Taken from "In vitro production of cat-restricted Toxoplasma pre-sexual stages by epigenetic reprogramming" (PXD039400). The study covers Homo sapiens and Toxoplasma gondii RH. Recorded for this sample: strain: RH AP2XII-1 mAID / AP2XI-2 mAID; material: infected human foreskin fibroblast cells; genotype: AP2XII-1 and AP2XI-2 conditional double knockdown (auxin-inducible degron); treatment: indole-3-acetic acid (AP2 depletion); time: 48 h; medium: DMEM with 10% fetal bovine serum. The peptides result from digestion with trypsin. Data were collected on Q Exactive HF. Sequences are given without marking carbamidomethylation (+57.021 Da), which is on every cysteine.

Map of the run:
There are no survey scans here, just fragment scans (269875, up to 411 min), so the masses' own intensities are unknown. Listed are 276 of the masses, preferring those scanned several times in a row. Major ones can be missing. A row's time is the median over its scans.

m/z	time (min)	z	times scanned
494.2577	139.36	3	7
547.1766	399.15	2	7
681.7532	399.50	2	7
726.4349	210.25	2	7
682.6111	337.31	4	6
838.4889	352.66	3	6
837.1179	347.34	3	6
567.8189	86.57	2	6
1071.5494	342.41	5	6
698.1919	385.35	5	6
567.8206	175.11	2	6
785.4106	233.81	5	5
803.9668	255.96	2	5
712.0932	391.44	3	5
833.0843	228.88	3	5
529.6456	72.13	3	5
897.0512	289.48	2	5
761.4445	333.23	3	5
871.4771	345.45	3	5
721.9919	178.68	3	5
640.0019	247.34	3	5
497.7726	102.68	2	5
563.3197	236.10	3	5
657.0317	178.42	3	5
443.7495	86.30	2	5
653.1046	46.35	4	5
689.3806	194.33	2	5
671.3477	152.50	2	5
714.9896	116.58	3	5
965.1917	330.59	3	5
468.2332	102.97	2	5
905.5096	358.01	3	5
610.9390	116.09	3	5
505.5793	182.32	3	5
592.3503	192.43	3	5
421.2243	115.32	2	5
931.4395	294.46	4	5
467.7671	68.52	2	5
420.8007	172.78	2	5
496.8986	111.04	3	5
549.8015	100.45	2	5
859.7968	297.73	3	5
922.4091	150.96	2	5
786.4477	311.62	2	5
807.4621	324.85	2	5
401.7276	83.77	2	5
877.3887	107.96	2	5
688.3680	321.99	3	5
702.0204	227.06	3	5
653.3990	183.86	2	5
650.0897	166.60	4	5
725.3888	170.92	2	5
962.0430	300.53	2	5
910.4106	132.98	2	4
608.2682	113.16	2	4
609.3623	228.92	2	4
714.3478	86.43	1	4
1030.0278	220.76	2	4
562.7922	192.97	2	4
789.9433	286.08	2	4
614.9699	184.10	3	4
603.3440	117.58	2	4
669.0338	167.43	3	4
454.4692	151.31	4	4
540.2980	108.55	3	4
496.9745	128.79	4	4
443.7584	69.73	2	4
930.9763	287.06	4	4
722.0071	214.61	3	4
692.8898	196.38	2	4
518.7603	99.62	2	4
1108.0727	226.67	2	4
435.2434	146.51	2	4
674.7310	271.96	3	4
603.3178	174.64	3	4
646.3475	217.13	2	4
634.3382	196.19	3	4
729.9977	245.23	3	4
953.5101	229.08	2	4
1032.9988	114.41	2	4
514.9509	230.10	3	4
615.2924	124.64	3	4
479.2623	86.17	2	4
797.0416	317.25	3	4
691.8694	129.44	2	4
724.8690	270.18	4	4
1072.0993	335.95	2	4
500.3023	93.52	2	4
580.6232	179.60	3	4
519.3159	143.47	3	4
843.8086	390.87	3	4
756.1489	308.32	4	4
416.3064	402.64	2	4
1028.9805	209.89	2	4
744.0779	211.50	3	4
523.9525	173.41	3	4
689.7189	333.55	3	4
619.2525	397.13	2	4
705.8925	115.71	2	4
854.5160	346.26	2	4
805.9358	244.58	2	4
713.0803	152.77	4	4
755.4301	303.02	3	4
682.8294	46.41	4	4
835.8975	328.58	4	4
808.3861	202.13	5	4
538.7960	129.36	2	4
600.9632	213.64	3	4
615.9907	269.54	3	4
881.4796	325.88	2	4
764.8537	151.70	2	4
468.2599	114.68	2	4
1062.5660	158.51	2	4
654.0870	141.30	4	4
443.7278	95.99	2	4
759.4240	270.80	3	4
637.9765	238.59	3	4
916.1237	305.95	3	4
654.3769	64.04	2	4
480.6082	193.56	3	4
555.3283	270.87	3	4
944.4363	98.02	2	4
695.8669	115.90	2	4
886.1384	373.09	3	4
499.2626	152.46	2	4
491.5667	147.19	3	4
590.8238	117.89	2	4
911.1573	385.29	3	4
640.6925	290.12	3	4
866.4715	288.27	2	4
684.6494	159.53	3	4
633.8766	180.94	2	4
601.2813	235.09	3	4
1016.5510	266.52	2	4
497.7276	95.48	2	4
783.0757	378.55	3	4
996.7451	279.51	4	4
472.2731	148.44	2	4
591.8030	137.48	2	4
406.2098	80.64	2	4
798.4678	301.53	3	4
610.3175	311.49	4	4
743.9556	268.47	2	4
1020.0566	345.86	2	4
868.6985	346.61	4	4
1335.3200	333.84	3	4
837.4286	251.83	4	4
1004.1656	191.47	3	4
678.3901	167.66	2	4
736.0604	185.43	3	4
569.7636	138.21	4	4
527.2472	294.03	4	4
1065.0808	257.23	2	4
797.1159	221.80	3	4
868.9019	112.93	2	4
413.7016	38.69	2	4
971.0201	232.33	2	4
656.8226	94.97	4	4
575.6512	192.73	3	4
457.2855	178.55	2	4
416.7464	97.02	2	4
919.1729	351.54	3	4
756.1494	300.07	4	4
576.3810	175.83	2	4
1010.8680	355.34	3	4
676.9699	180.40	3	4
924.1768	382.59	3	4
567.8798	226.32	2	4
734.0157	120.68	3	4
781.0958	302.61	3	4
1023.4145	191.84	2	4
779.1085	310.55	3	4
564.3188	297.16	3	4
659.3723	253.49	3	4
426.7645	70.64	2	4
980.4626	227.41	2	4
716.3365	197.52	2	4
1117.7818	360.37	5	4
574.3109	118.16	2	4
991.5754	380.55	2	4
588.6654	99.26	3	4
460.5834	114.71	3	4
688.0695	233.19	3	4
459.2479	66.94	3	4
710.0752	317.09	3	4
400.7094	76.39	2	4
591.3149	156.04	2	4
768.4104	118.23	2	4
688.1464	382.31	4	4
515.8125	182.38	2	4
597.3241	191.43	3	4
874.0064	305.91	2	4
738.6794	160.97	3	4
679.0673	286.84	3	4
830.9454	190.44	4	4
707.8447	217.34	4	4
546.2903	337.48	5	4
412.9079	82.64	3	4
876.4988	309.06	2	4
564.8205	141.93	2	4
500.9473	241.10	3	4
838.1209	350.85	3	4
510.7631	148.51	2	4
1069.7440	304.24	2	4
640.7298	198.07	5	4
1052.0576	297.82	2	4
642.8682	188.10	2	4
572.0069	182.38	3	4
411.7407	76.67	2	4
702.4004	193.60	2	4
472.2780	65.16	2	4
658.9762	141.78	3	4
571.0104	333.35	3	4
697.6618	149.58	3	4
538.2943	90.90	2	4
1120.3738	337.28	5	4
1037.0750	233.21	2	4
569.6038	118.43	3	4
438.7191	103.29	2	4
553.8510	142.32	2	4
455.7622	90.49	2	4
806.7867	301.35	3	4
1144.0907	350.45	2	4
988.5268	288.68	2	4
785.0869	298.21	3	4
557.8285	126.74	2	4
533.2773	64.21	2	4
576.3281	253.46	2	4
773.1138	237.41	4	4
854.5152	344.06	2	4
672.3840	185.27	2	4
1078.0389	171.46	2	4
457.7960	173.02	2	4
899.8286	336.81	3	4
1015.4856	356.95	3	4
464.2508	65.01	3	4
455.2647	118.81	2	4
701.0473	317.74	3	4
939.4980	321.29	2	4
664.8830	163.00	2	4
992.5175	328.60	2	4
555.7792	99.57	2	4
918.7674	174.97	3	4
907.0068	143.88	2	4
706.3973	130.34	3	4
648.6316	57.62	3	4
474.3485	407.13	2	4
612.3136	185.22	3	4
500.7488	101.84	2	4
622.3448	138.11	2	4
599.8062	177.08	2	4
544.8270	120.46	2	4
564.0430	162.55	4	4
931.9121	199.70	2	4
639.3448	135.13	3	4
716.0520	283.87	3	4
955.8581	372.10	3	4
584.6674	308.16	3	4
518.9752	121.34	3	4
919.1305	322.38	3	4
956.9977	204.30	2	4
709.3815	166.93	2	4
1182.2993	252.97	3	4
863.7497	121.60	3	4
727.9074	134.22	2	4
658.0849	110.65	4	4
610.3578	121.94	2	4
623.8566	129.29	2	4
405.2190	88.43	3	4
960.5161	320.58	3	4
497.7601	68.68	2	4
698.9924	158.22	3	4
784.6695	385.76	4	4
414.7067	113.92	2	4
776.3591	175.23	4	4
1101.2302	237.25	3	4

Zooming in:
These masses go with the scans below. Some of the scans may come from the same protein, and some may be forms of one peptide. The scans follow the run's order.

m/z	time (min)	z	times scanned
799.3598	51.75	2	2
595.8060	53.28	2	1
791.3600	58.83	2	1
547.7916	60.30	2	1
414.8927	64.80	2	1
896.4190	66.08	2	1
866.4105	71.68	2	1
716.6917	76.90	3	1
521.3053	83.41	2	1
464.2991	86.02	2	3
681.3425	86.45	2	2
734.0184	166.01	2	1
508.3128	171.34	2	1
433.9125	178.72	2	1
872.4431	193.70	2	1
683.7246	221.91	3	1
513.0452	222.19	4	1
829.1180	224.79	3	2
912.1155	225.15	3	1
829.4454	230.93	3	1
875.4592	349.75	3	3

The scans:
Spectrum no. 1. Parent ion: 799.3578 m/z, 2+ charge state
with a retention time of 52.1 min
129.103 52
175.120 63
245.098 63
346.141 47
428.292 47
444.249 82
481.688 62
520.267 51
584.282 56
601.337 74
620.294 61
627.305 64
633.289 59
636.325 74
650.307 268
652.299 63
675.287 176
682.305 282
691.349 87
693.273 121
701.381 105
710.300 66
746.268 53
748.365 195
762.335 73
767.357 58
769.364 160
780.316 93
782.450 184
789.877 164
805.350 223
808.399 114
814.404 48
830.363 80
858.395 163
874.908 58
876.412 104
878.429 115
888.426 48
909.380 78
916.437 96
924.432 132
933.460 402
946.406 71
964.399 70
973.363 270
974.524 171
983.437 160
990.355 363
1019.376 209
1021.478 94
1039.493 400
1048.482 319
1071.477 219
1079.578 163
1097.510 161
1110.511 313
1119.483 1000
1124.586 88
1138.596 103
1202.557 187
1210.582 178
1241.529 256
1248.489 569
Best candidate: YAPM(ox)ADGQGGQDIMK (99%)
Source protein: SUMO-conjugating enzyme UBC9 (BN1205_039590, B9PXN8, Toxoplasma gondii)
Ion assignments: y1-H2O = 129.103 | y13-CH4SO++ = 650.307 | y13++ = 682.305 | y6 = 691.349 | y7 = 748.365 | parent-CH4SO++ = 767.357 | y8 = 876.412 | y9-NH3 = 916.437 | y9 = 933.460 | b10 = 964.399 | y10 = 1048.482 | y12-CH4SO = 1202.557

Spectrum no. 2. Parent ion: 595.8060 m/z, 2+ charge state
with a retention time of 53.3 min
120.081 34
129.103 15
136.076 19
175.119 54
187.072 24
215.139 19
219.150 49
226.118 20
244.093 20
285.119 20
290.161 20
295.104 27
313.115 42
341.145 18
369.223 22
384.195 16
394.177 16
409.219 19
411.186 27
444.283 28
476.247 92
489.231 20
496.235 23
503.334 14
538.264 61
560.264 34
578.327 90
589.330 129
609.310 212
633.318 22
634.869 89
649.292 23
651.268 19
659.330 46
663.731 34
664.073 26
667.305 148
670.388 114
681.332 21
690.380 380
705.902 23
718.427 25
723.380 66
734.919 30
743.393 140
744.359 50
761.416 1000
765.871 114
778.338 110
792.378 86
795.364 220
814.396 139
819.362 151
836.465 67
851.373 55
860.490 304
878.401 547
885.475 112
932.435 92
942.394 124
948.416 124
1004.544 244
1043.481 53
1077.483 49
Best candidate: ADGSVATLTAER (99%)
Source protein: ribose-5-phosphate isomerase (BN1205_092300, B9QKE6, Toxoplasma gondii)
Ion assignments: y1 = 175.119 | b2 = 187.072 | int. TL = 215.139 | b3 = 244.093 | b4-H2O = 313.115 | y4 = 476.247 | y5 = 589.330 | y6 = 690.380 | y7 = 761.416 | y8 = 860.490 | y10 = 1004.544
Probably mixed in: FVM(ox)QEEFSR (2+), giving y3 = 409.219 | y4 = 538.264 | y5 = 667.305 | y6 = 795.364

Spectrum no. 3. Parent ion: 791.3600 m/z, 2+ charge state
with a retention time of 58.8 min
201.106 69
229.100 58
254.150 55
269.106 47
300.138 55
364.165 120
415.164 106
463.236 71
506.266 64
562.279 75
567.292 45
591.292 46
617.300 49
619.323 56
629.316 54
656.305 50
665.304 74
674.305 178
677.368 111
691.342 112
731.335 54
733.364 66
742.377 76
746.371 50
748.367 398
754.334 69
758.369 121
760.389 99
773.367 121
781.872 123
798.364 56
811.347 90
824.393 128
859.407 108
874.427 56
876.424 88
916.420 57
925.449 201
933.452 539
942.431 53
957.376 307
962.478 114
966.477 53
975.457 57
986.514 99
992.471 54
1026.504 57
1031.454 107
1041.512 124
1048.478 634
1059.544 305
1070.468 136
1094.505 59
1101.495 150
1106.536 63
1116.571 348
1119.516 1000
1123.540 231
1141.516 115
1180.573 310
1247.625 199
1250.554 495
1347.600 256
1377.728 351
Compared with scan 1, this peptide measures about 16.00 Da lighter. Recurring here: scan 1's y6, y7, y8, y9 and y10. Shifted by that mass, divided by the ion's charge: that scan's y13++ to 674.305.
Best candidate: YAPMADGQGGQDIMK (99%)
Source protein: SUMO-conjugating enzyme UBC9 (BN1205_039590, B9PXN8, Toxoplasma gondii)
Ion assignments: int. PM-CO = 201.106 | int. PM = 229.100 | int. APM = 300.138 | int. PMAD = 415.164 | y4 = 506.266 | y5-NH3 = 617.300 | y13-H2O++ = 665.304 | y13++ = 674.305 | y6 = 691.342 | y7-NH3 = 731.335 | y7 = 748.367 | y8-NH3 = 859.407 | y8 = 876.424 | y9-NH3 = 916.420 | y9 = 933.452 | y10-NH3 = 1031.454 | y10 = 1048.478 | y11-H2O = 1101.495 | y11 = 1119.516 | y12 = 1250.554 | y13 = 1347.600
Probably mixed in: LSAEGPTTM(ox)TLVCGK (2+), giving y3 = 364.165 | y4 = 463.236 | y6 = 677.368 | y8 = 925.449 | y9 = 1026.504 | y11 = 1180.573

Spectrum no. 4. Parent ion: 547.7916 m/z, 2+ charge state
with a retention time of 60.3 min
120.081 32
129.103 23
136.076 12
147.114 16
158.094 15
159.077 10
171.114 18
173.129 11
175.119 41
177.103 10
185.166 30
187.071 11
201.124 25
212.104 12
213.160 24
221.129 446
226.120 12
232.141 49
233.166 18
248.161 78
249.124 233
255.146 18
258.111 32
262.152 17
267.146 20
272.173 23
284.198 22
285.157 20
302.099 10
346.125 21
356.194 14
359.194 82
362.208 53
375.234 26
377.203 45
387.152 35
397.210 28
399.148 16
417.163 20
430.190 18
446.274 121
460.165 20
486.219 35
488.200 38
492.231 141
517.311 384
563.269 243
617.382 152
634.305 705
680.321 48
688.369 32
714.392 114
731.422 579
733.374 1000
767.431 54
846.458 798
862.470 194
Best candidate: TFIVAADETK (99%)
Source protein: ribose-5-phosphate isomerase (BN1205_092300, B9QKE6, Toxoplasma gondii)
Ion assignments: imm F = 120.081 | y1-H2O = 129.103 | y1 = 147.114 | int. AD-CO = 159.077 | int. VA = 171.114 | int. IV-CO = 185.166 | int. AD = 187.071 | int. IV = 213.160 | a2 = 221.129 | y2 = 248.161 | b2 = 249.124 | int. AAD = 258.111 | int. IVA = 284.198 | int. DET = 346.125 | y3-H2O = 359.194 | b3 = 362.208 | y3 = 377.203 | int. AADE = 387.152 | int. ADET = 417.163 | y4 = 492.231 | y5 = 563.269 | y6 = 634.305 | y7 = 733.374 | y8 = 846.458

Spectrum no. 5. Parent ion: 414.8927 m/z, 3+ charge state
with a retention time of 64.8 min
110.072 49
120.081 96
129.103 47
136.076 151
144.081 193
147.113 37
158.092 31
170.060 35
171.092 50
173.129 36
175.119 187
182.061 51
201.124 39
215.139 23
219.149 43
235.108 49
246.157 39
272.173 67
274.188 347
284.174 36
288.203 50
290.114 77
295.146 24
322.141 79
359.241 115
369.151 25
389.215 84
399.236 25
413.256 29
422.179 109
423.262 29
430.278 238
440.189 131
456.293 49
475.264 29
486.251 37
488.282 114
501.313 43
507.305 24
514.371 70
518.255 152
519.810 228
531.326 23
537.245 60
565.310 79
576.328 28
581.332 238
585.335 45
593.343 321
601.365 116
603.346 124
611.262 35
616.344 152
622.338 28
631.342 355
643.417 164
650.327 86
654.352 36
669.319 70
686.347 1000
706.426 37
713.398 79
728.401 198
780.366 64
Best candidate: SGHSAPLYALAR (99%)
Source protein: ABC transporter, ATP-binding domain-containing protein (TGVEG_305770, A0A125YYQ4, Toxoplasma gondii)
Ion assignments: imm H = 110.072 | imm Y = 136.076 | y1-NH3 = 158.092 | y1 = 175.119 | y2 = 246.157 | y3 = 359.241 | b4 = 369.151 | y4-NH3 = 413.256 | b5-H2O = 422.179 | y4 = 430.278 | b5 = 440.189 | b6 = 537.245 | y5 = 593.343 | b7 = 650.327 | y6 = 706.426

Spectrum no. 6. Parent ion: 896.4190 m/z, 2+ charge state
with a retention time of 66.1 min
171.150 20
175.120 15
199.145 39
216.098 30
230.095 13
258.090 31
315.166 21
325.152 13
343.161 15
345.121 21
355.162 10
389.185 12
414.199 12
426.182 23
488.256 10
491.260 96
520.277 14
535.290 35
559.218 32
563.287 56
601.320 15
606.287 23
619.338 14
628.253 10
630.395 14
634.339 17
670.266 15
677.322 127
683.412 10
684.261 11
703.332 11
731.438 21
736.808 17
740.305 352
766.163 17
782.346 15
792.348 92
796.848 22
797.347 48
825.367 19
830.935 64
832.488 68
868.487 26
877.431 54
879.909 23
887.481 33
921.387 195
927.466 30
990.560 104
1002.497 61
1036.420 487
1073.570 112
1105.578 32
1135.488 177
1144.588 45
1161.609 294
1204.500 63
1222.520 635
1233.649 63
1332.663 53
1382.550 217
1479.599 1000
Best candidate: VVLPCSVDEDADSAASR as its M+1 isotope (99%)
Source protein: Cyclin-dependent kinase 2 homolog (TGVEG_249260, V4ZQN2, Toxoplasma gondii)
Ion assignments: a2 = 171.150 | y1 = 175.120 | b2 = 199.145 | int. PC-CO = 230.095 | int. PC = 258.090 | int. PCS = 345.121 | y5 = 491.260 | int. PCSVD = 559.218 | y6 = 606.287 | y7 = 677.322 | y14++ = 740.305 | y8 = 792.348 | y15++ = 796.848 | y15++ isotope = 797.347 | y9 = 921.387 | y10 = 1036.420 | y11 = 1135.488 | y12-H2O = 1204.500 | y12 = 1222.520 | y13 = 1382.550 | y14 = 1479.599

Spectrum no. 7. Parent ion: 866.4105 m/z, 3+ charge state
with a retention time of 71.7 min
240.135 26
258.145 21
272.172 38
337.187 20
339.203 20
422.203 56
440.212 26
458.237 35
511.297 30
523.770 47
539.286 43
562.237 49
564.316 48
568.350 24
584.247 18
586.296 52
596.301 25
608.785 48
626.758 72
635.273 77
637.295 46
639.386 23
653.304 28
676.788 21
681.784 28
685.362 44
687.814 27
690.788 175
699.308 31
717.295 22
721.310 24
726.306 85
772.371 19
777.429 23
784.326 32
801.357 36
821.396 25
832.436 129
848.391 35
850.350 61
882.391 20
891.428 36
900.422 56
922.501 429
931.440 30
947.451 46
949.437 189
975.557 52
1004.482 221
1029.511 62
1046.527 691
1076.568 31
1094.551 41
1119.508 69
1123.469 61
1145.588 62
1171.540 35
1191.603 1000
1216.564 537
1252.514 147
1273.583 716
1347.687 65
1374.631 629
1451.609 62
Best candidate: YAPM(ox)ADGQGGQDIMKWQCKIPGK as its M+2 isotope (15%); YAPMADGQGGQDIM(ox)KWQCKIPGK as its M+2 isotope (10%); something else (75%)
Positional isomers that this scan does not fully resolve.
Source protein: SUMO-conjugating enzyme UBC9 (BN1205_039590, B9PXN8, Toxoplasma gondii), if the peptide is right
Ion assignments, assuming the first: y9-NH3++ = 564.316 | y6-NH3 = 685.362 | b8 = 850.350 | y22++ = 1216.564 | b14 = 1451.609

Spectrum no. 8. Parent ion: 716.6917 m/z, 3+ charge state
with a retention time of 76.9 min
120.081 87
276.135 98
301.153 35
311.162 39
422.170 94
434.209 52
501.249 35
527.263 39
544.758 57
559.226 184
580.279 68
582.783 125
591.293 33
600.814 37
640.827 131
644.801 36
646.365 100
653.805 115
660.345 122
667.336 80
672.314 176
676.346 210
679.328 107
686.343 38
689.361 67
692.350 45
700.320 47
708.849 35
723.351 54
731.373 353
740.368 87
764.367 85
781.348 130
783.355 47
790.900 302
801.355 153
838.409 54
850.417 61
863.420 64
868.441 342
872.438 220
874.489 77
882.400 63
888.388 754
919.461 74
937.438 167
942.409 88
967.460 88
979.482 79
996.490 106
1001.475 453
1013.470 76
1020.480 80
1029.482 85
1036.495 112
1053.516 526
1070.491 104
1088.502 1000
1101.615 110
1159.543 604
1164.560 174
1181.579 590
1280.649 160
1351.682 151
Best candidate: GLSFYTQAVQGQHATQQAGR (99%)
Source protein: Yip1 domain-containing protein (BN1205_031740, V5B5V9, Toxoplasma gondii)
Ion assignments: imm F = 120.081 | int. TQA = 301.153 | y10++ = 527.263 | y11-NH3++ = 582.783 | y11++ = 591.293 | y12++ = 640.827 | y6 = 660.345 | y13-H2O++ = 667.336 | y13++ = 676.346 | y7 = 731.373 | y14++ = 740.368 | y15++ = 790.900 | b8-H2O = 850.417 | y16-H2O++ = 863.420 | y8 = 868.441 | y16++ = 872.438 | y17-NH3++ = 937.438 | y9-NH3 = 979.482 | y9 = 996.490 | y10-NH3 = 1036.495 | y10 = 1053.516 | y11-NH3 = 1164.560 | y11 = 1181.579 | b12 = 1280.649 | y13 = 1351.682

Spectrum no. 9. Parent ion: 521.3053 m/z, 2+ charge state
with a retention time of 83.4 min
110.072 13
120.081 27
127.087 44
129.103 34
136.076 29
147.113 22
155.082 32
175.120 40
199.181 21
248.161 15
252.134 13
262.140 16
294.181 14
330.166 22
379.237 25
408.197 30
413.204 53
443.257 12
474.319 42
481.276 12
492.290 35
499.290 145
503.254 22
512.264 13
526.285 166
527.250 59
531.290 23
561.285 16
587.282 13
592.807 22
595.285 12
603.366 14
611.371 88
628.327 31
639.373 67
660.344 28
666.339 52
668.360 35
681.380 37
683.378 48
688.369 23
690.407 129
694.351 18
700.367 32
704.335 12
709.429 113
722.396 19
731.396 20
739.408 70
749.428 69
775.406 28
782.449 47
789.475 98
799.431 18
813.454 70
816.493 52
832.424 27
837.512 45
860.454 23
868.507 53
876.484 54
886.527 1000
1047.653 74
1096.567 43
Best candidate: unassigned

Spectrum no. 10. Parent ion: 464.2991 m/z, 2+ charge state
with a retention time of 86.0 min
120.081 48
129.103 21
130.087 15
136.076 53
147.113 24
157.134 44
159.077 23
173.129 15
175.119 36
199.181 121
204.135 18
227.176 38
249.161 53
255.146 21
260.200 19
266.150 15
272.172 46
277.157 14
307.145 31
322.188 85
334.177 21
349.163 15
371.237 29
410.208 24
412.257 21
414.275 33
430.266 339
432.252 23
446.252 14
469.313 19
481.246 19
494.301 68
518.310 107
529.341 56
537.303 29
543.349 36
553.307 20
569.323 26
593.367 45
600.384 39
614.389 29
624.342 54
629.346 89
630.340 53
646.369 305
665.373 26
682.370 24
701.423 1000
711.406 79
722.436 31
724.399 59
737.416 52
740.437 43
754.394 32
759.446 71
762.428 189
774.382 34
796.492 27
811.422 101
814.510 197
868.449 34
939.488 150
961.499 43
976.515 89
Best candidate: LLSALPSVK (99%)
Source protein: ribose-5-phosphate isomerase (BN1205_092300, B9QKE6, Toxoplasma gondii)
Ion assignments: y1-H2O = 129.103 | y1-NH3 = 130.087 | y1 = 147.113 | int. SA = 159.077 | a2 = 199.181 | b2 = 227.176 | y4-H2O = 412.257 | y4 = 430.266 | y5 = 543.349 | y6 = 614.389 | y7 = 701.423 | y8-H2O = 796.492 | y8 = 814.510

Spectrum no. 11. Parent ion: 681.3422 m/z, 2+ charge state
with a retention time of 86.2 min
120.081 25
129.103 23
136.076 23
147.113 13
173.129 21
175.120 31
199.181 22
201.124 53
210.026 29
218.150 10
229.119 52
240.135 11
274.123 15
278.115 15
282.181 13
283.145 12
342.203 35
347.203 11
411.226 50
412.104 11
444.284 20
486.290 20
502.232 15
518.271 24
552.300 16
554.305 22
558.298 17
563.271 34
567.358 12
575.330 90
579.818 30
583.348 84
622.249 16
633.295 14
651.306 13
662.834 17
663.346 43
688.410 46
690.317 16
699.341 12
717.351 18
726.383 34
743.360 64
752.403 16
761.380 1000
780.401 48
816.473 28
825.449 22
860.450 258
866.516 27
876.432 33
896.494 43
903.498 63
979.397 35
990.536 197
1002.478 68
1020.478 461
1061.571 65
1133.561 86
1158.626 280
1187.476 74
Best candidate: DLLCVPTSEATR (99%)
Source protein: ribose-5-phosphate isomerase (BN1205_092300, B9QKE6, Toxoplasma gondii)
Ion assignments: y1 = 175.120 | a2 = 201.124 | b2 = 229.119 | int. LC = 274.123 | b3 = 342.203 | y3 = 347.203 | b4 = 502.232 | y5 = 563.271 | y7-H2O = 743.360 | y7 = 761.380 | y8 = 860.450 | y9-H2O = 1002.478 | y9 = 1020.478 | y10 = 1133.561
Probably mixed in: GM(ox)PASSQLPGVFR (2+), giving y5 = 575.330 | y6 = 688.410 | y7 = 816.473 | y9 = 990.536 | y10 = 1061.571 | y11 = 1158.626

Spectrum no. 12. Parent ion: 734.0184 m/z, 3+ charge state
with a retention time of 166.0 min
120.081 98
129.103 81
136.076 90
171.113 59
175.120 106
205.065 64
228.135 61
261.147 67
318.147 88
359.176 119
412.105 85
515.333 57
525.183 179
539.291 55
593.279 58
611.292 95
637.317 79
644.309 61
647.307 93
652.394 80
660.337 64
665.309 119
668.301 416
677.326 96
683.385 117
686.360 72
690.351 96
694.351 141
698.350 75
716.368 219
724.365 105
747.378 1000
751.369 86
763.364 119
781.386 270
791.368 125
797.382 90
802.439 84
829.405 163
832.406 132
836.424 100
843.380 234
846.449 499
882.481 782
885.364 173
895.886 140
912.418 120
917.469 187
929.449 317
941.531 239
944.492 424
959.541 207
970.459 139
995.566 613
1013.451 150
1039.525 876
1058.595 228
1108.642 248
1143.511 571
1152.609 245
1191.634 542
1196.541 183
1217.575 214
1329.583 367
Best candidate: no peptide assigned

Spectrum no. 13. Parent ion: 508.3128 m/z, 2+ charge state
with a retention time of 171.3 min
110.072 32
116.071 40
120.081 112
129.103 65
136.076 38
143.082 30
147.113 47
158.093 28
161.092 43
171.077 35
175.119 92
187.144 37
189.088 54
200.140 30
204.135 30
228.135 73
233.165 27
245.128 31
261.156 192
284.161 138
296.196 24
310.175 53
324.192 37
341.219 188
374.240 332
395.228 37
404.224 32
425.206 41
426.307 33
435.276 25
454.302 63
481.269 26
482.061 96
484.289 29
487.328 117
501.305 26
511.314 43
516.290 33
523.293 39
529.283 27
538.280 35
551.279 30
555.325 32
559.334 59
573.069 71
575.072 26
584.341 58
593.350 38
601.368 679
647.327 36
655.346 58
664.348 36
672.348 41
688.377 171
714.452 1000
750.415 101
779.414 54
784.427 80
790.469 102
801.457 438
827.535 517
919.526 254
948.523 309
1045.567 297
Best candidate: STLLNILGGK (99%)
Source protein: ABC transporter, ATP-binding domain-containing protein (TGVEG_305770, A0A125YYQ4, Toxoplasma gondii)
Ion assignments: y1-H2O = 129.103 | y1 = 147.113 | a2 = 161.092 | b2-H2O = 171.077 | b2 = 189.088 | int. LN-CO = 200.140 | y2 = 204.135 | int. LN = 228.135 | y3 = 261.156 | b3-H2O = 284.161 | int. LLN = 341.219 | y4 = 374.240 | int. LLNI = 454.302 | y5 = 487.328 | y6-NH3 = 584.341 | y6 = 601.368 | y7 = 714.452 | y8 = 827.535

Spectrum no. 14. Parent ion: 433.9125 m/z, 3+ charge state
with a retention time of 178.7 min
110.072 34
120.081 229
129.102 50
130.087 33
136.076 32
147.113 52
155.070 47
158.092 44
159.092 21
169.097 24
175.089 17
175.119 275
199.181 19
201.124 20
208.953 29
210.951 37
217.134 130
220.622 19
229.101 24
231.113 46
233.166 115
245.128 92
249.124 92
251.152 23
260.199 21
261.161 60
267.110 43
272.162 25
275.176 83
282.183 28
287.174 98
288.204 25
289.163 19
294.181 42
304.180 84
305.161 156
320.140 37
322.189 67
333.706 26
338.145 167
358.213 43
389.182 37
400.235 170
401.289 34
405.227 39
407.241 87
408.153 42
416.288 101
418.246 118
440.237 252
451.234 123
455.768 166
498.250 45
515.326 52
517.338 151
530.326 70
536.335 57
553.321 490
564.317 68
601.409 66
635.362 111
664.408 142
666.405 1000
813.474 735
Best candidate: EFIPFLLHQR (99%)
Source protein: tRNA dimethylallyltransferase (TGVEG_312520, A0A125YUH9, Toxoplasma gondii)
Ion assignments: imm H = 110.072 | imm F = 120.081 | y1-NH3 = 158.092 | y1 = 175.119 | int. PF-CO = 217.134 | y3++ = 220.622 | int. FI-CO = 233.166 | int. PF = 245.128 | a2 = 249.124 | int. LH = 251.152 | int. FI = 261.161 | y7+++ = 304.180 | y5++ = 333.706 | int. FIP = 358.213 | y6++ = 407.241 | y3 = 440.237 | y7++ = 455.768 | y4 = 553.321 | y5 = 666.405 | y6 = 813.474
Probably mixed in: EHALLAFTLGVK (3+), giving y1 = 147.113 | b2 = 267.110 | b3 = 338.145 | y4 = 416.288 | b4 = 451.234 | y5 = 517.338 | b5 = 564.317 | y6 = 664.408

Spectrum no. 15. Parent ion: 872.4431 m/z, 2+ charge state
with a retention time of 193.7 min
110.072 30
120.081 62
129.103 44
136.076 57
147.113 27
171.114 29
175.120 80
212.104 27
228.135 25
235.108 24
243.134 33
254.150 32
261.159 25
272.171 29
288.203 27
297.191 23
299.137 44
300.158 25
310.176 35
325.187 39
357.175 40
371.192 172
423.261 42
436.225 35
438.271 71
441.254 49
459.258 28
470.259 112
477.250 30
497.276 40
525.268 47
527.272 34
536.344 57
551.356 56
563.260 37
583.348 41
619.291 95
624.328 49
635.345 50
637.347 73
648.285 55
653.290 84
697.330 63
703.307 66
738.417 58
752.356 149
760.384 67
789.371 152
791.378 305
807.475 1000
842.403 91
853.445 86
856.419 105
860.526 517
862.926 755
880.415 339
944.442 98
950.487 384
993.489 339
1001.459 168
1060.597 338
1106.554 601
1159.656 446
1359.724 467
Best candidate: no peptide assigned

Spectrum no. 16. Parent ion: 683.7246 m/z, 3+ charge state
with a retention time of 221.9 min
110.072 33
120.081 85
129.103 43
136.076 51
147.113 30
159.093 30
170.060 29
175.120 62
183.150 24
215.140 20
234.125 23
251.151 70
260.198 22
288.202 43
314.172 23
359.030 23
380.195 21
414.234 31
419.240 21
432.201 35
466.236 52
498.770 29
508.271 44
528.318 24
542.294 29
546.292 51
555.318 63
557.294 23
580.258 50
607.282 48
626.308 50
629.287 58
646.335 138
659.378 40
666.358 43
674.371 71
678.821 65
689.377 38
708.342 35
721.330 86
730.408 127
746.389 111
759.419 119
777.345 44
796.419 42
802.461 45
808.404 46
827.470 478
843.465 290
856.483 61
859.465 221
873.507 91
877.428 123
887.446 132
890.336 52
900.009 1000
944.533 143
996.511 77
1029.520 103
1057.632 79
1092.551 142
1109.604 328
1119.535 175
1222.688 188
Best candidate: LHLYRPLSELPALEELR (99%)
Source protein: ABC transporter, ATP-binding domain-containing protein (TGVEG_305770, A0A125YYQ4, Toxoplasma gondii)
Ion assignments: imm H = 110.072 | imm Y = 136.076 | y1 = 175.120 | b2 = 251.151 | y2 = 288.202 | int. ALE = 314.172 | y7++ = 414.234 | y4 = 546.292 | b9++ = 555.318 | y5 = 659.378 | y6 = 730.408 | y7 = 827.470 | y14++ = 843.465 | y15++ = 900.009 | b9 = 1109.604 | b10 = 1222.688

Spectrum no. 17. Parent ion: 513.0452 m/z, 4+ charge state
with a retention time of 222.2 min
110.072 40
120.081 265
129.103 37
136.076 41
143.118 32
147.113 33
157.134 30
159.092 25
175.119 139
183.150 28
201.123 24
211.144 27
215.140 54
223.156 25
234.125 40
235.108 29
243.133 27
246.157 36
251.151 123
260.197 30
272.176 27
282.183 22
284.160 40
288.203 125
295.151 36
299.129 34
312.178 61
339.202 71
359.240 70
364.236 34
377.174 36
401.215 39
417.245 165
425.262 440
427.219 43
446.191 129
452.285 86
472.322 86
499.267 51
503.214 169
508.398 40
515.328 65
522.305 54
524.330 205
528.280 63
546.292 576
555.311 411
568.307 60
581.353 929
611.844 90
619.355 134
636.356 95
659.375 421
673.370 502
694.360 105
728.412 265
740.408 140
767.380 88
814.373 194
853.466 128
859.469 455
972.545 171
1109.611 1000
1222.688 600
The same neutral mass as scan 16, in a different charge state and at about the same time. Recurring here: scan 16's b2, b9, b9++, b10, y1, y2, y4 and y5.
Best candidate: LHLYRPLSELPALEELR (99%)
Source protein: ABC transporter, ATP-binding domain-containing protein (TGVEG_305770, A0A125YYQ4, Toxoplasma gondii)
Ion assignments: imm H = 110.072 | imm Y = 136.076 | y1 = 175.119 | a2 = 223.156 | b2 = 251.151 | int. LPA = 282.183 | y2 = 288.203 | b3 = 364.236 | y3 = 417.245 | int. PLSE = 427.219 | y4-H2O = 528.280 | y4 = 546.292 | b9++ = 555.311 | y5 = 659.375 | b9 = 1109.611 | b10 = 1222.688

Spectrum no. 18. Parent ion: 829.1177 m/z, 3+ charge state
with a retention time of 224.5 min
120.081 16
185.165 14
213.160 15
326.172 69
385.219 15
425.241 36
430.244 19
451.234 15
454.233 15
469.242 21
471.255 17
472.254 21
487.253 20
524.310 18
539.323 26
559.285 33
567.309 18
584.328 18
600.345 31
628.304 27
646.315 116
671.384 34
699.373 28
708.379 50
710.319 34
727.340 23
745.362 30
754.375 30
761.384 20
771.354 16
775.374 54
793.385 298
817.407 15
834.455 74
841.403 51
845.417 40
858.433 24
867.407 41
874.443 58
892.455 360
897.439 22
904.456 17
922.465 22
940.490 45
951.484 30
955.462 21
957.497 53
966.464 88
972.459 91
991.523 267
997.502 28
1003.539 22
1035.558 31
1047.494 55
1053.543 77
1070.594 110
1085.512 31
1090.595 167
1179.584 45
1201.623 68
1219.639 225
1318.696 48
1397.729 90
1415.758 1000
Best candidate: LVSNGIGSTGALPVEVVVFSSSHTK (99%)
Source protein: ribose-5-phosphate isomerase (BN1205_092300, B9QKE6, Toxoplasma gondii)
Ion assignments: imm F = 120.081 | a2 = 185.165 | b2 = 213.160 | int. PVE = 326.172 | y3 = 385.219 | int. PVEV = 425.241 | b5-NH3 = 454.233 | b5 = 471.255 | y4 = 472.254 | y9-H2O++ = 487.253 | int. PVEVV = 524.310 | y5 = 559.285 | b6-NH3 = 567.309 | y6-H2O = 628.304 | y6 = 646.315 | y13-H2O++ = 699.373 | y13++ = 708.379 | y7-H2O = 775.374 | y7 = 793.385 | y8-H2O = 874.443 | y8 = 892.455 | b11-NH3 = 940.490 | b11 = 957.497 | y9 = 991.523 | b12-NH3 = 1053.543 | b12 = 1070.594 | y10 = 1090.595 | y11-H2O = 1201.623 | y11 = 1219.639 | y12 = 1318.696 | y13-H2O = 1397.729 | y13 = 1415.758

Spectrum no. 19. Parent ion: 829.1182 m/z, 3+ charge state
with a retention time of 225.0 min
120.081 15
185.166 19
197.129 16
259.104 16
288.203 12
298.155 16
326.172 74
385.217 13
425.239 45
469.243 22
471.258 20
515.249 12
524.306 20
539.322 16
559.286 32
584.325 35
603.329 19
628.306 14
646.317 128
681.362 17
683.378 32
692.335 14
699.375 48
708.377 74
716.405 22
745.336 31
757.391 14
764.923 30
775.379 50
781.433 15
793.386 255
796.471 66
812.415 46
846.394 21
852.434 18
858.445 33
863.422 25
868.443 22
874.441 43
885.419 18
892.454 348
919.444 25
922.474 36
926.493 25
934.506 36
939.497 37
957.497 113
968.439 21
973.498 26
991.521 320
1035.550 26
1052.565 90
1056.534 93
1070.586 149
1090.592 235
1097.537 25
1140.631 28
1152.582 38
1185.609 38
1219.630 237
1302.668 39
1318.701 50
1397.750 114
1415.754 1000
Same precursor as scan 18. The peaks in common include scan 18's y7, y8, y9, y10, y11, y12, y13 and y13++.
Best candidate: LVSNGIGSTGALPVEVVVFSSSHTK (99%)
Source protein: ribose-5-phosphate isomerase (BN1205_092300, B9QKE6, Toxoplasma gondii)
Ion assignments: imm F = 120.081 | a2 = 185.166 | int. PV = 197.129 | int. SNG = 259.104 | int. PVE = 326.172 | y3 = 385.217 | int. PVEV = 425.239 | b5 = 471.258 | int. PVEVV = 524.306 | y5 = 559.286 | y6-H2O = 628.306 | y6 = 646.317 | y13-H2O++ = 699.375 | y13++ = 708.377 | y14++ = 764.923 | y7-H2O = 775.379 | y7 = 793.386 | b9-NH3 = 812.415 | b10-H2O = 868.443 | y8-H2O = 874.441 | y8 = 892.454 | b11-H2O = 939.497 | b11 = 957.497 | y9 = 991.521 | b12-H2O = 1052.565 | b12 = 1070.586 | y10 = 1090.592 | y11 = 1219.630 | y12 = 1318.701 | y13-H2O = 1397.750 | y13 = 1415.754

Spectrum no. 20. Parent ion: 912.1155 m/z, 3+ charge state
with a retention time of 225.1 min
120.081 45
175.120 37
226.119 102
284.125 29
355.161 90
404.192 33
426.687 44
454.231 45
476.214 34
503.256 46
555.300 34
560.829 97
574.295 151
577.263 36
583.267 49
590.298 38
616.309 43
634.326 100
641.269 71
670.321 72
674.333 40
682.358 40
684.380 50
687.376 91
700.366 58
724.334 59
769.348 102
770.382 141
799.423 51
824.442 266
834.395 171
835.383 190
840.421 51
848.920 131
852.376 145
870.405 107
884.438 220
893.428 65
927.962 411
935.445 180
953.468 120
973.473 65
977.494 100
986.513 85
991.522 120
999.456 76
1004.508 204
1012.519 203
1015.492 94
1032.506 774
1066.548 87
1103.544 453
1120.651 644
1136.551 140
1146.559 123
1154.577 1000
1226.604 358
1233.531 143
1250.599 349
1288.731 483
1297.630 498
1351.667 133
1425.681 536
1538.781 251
Best candidate: NSPQPGEAVSASALQACLEHLAVNDR (99%)
Source protein: Protein phosphatase inhibitor 2, putative (BN1205_022880, B9PGF7, Toxoplasma gondii)
Ion assignments: y1 = 175.120 | int. PQ = 226.119 | int. PGE = 284.125 | int. PGEA = 355.161 | y3 = 404.192 | int. PGEAV = 454.231 | y4 = 503.256 | y5 = 574.295 | y6 = 687.376 | y7 = 824.442 | y15-NH3++ = 840.421 | y15++ = 848.920 | y16++ = 884.438 | y17++ = 927.962 | y8 = 953.468 | y18++ = 977.494 | y19-NH3++ = 1004.508 | b20-H2O++ = 1015.492 | y9 = 1066.548 | y22++ = 1154.577 | y10 = 1226.604 | y11 = 1297.630 | y12 = 1425.681 | y13 = 1538.781

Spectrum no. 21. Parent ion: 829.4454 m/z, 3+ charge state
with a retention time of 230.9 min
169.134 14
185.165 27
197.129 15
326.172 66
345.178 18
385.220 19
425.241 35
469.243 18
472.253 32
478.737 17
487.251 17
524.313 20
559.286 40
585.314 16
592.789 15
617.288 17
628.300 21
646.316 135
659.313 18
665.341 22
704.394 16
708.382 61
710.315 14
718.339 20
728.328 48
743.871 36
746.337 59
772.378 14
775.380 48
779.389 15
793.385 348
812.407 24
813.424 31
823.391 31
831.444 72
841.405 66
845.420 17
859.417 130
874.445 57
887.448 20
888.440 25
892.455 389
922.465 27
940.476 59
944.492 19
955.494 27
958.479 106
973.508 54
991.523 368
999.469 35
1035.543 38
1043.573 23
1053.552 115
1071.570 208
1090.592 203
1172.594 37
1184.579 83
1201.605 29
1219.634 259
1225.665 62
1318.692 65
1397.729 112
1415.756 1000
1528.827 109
Relative to scan 19, this peptide measures about 0.98 Da heavier. Recurring here: that scan's y7, y8, y9, y10, y11, y12, y13 and y13++. Moved by the same mass: scan 19's b11 to 958.479, b12 to 1071.570.
Best candidate: LVSN(deam)GIGSTGALPVEVVVFSSSHTK (90%)
Source protein: ribose-5-phosphate isomerase (BN1205_092300, B9QKE6, Toxoplasma gondii)
Ion assignments: int. PV-CO = 169.134 | a2 = 185.165 | int. PV = 197.129 | int. PVE = 326.172 | y3 = 385.220 | int. PVEV = 425.241 | y4 = 472.253 | y5 = 559.286 | y6-H2O = 628.300 | y6 = 646.316 | y13++ = 708.382 | y7-H2O = 775.380 | y7 = 793.385 | y8-H2O = 874.445 | b10 = 887.448 | y8 = 892.455 | b11-H2O = 940.476 | b11 = 958.479 | y9-H2O = 973.508 | y9 = 991.523 | a12 = 1043.573 | b12-H2O = 1053.552 | b12 = 1071.570 | y10 = 1090.592 | y11 = 1219.634 | y12 = 1318.692 | y13 = 1415.756 | y14 = 1528.827

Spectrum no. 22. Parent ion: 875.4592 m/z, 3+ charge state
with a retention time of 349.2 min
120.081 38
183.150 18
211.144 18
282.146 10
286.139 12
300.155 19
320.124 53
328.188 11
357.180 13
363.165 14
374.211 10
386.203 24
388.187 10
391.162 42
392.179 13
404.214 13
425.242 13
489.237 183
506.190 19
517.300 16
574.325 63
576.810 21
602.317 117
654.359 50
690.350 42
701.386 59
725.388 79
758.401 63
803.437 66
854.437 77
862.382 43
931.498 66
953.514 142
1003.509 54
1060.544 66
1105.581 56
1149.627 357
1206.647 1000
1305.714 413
Best candidate: GDFALDVPLYDLVGPVVEAHIQEK (90%)
Source protein: ABC transporter, ATP-binding domain-containing protein (TGVEG_305770, A0A125YYQ4, Toxoplasma gondii)
Ion assignments: imm F = 120.081 | int. PL-CO = 183.150 | int. PL = 211.144 | int. ALD = 300.155 | b3 = 320.124 | int. LDV = 328.188 | a4 = 363.165 | y3-H2O = 386.203 | b4 = 391.162 | int. LYD = 392.179 | y3 = 404.214 | int. LDVP = 425.242 | int. PLYD = 489.237 | y4 = 517.300 | int. PLYDL = 602.317 | y5 = 654.359 | y13-NH3++ = 701.386 | y6 = 725.388 | y7 = 854.437 | y8 = 953.514 | y10 = 1149.627 | y11 = 1206.647 | y12 = 1305.714

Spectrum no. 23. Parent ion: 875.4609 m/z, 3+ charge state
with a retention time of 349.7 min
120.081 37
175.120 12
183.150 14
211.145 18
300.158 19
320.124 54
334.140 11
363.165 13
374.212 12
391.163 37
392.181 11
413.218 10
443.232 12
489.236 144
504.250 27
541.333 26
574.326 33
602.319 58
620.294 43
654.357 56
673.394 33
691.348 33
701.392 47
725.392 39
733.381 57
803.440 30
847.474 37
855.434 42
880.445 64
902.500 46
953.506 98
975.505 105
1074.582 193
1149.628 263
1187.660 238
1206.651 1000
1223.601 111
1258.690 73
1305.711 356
Same precursor as scan 22. Recurring here: scan 22's b3, b4, y5, y6, y8, y10, y11 and y12.
Best candidate: GDFALDVPLYDLVGPVVEAHIQEK (90%)
Source protein: ABC transporter, ATP-binding domain-containing protein (TGVEG_305770, A0A125YYQ4, Toxoplasma gondii)
Ion assignments: imm F = 120.081 | int. PL-CO = 183.150 | int. PL = 211.145 | int. ALD = 300.158 | b3 = 320.124 | int. DFA = 334.140 | a4 = 363.165 | b4 = 391.163 | int. LYD = 392.181 | int. PLYD = 489.236 | b5 = 504.250 | int. PLYDL = 602.319 | y5 = 654.357 | y13-NH3++ = 701.392 | y6 = 725.392 | y8 = 953.506 | y10 = 1149.628 | y11 = 1206.651 | y12 = 1305.711

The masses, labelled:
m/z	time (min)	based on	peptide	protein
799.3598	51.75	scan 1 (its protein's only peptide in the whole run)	YAPM(ox)ADGQGGQDIMK	SUMO-conjugating enzyme UBC9 (B9PXN8) (rests on one peptide)
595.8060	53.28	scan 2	ADGSVATLTAER	ribose-5-phosphate isomerase (B9QKE6)
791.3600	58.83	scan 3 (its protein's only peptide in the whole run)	YAPMADGQGGQDIMK	SUMO-conjugating enzyme UBC9 (B9PXN8) (rests on one peptide)
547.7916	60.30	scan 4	TFIVAADETK	ribose-5-phosphate isomerase (B9QKE6)
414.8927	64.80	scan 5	SGHSAPLYALAR	ABC transporter, ATP-binding domain-containing protein (A0A125YYQ4)
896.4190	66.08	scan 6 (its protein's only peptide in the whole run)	VVLPCSVDEDADSAASR as its M+1 isotope	Cyclin-dependent kinase 2 homolog (V4ZQN2) (rests on one peptide)
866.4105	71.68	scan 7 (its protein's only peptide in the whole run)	YAPM(ox)ADGQGGQDIMKWQCKIPGK as its M+2 isotope (only a guess)	SUMO-conjugating enzyme UBC9 (B9PXN8), if the peptide is right (rests on one peptide)
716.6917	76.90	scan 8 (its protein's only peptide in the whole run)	GLSFYTQAVQGQHATQQAGR	Yip1 domain-containing protein (V5B5V9) (rests on one peptide)
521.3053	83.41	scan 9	not assigned	-
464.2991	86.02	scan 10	LLSALPSVK	ribose-5-phosphate isomerase (B9QKE6)
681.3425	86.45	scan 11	DLLCVPTSEATR	ribose-5-phosphate isomerase (B9QKE6)
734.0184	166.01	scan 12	not assigned	-
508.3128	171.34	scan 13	STLLNILGGK	ABC transporter, ATP-binding domain-containing protein (A0A125YYQ4)
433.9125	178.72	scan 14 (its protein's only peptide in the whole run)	EFIPFLLHQR	tRNA dimethylallyltransferase (A0A125YUH9) (rests on one peptide)
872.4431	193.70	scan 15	not assigned	-
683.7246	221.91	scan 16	LHLYRPLSELPALEELR	ABC transporter, ATP-binding domain-containing protein (A0A125YYQ4)
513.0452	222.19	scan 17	LHLYRPLSELPALEELR	ABC transporter, ATP-binding domain-containing protein (A0A125YYQ4)
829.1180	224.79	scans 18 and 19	LVSNGIGSTGALPVEVVVFSSSHTK	ribose-5-phosphate isomerase (B9QKE6)
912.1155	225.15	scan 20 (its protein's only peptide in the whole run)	NSPQPGEAVSASALQACLEHLAVNDR	Protein phosphatase inhibitor 2, putative (B9PGF7) (rests on one peptide)
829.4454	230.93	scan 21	LVSN(deam)GIGSTGALPVEVVVFSSSHTK	ribose-5-phosphate isomerase (B9QKE6)
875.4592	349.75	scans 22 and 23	GDFALDVPLYDLVGPVVEAHIQEK	ABC transporter, ATP-binding domain-containing protein (A0A125YYQ4)

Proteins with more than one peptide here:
- Scans 2, 4, 10, 11, 18, 19 and 21: 5 peptides of ribose-5-phosphate isomerase (BN1205_092300, B9QKE6, Toxoplasma gondii). These scans cover residues 52-63, 120-154, 156-164 and 247-258 of its 259 residues.
- Scans 5, 13, 16, 17, 22 and 23: 4 peptides of ABC transporter, ATP-binding domain-containing protein (TGVEG_305770, A0A125YYQ4, Toxoplasma gondii). These scans cover residues 177-186, 220-243, 415-431 and 433-444 of its 463 residues.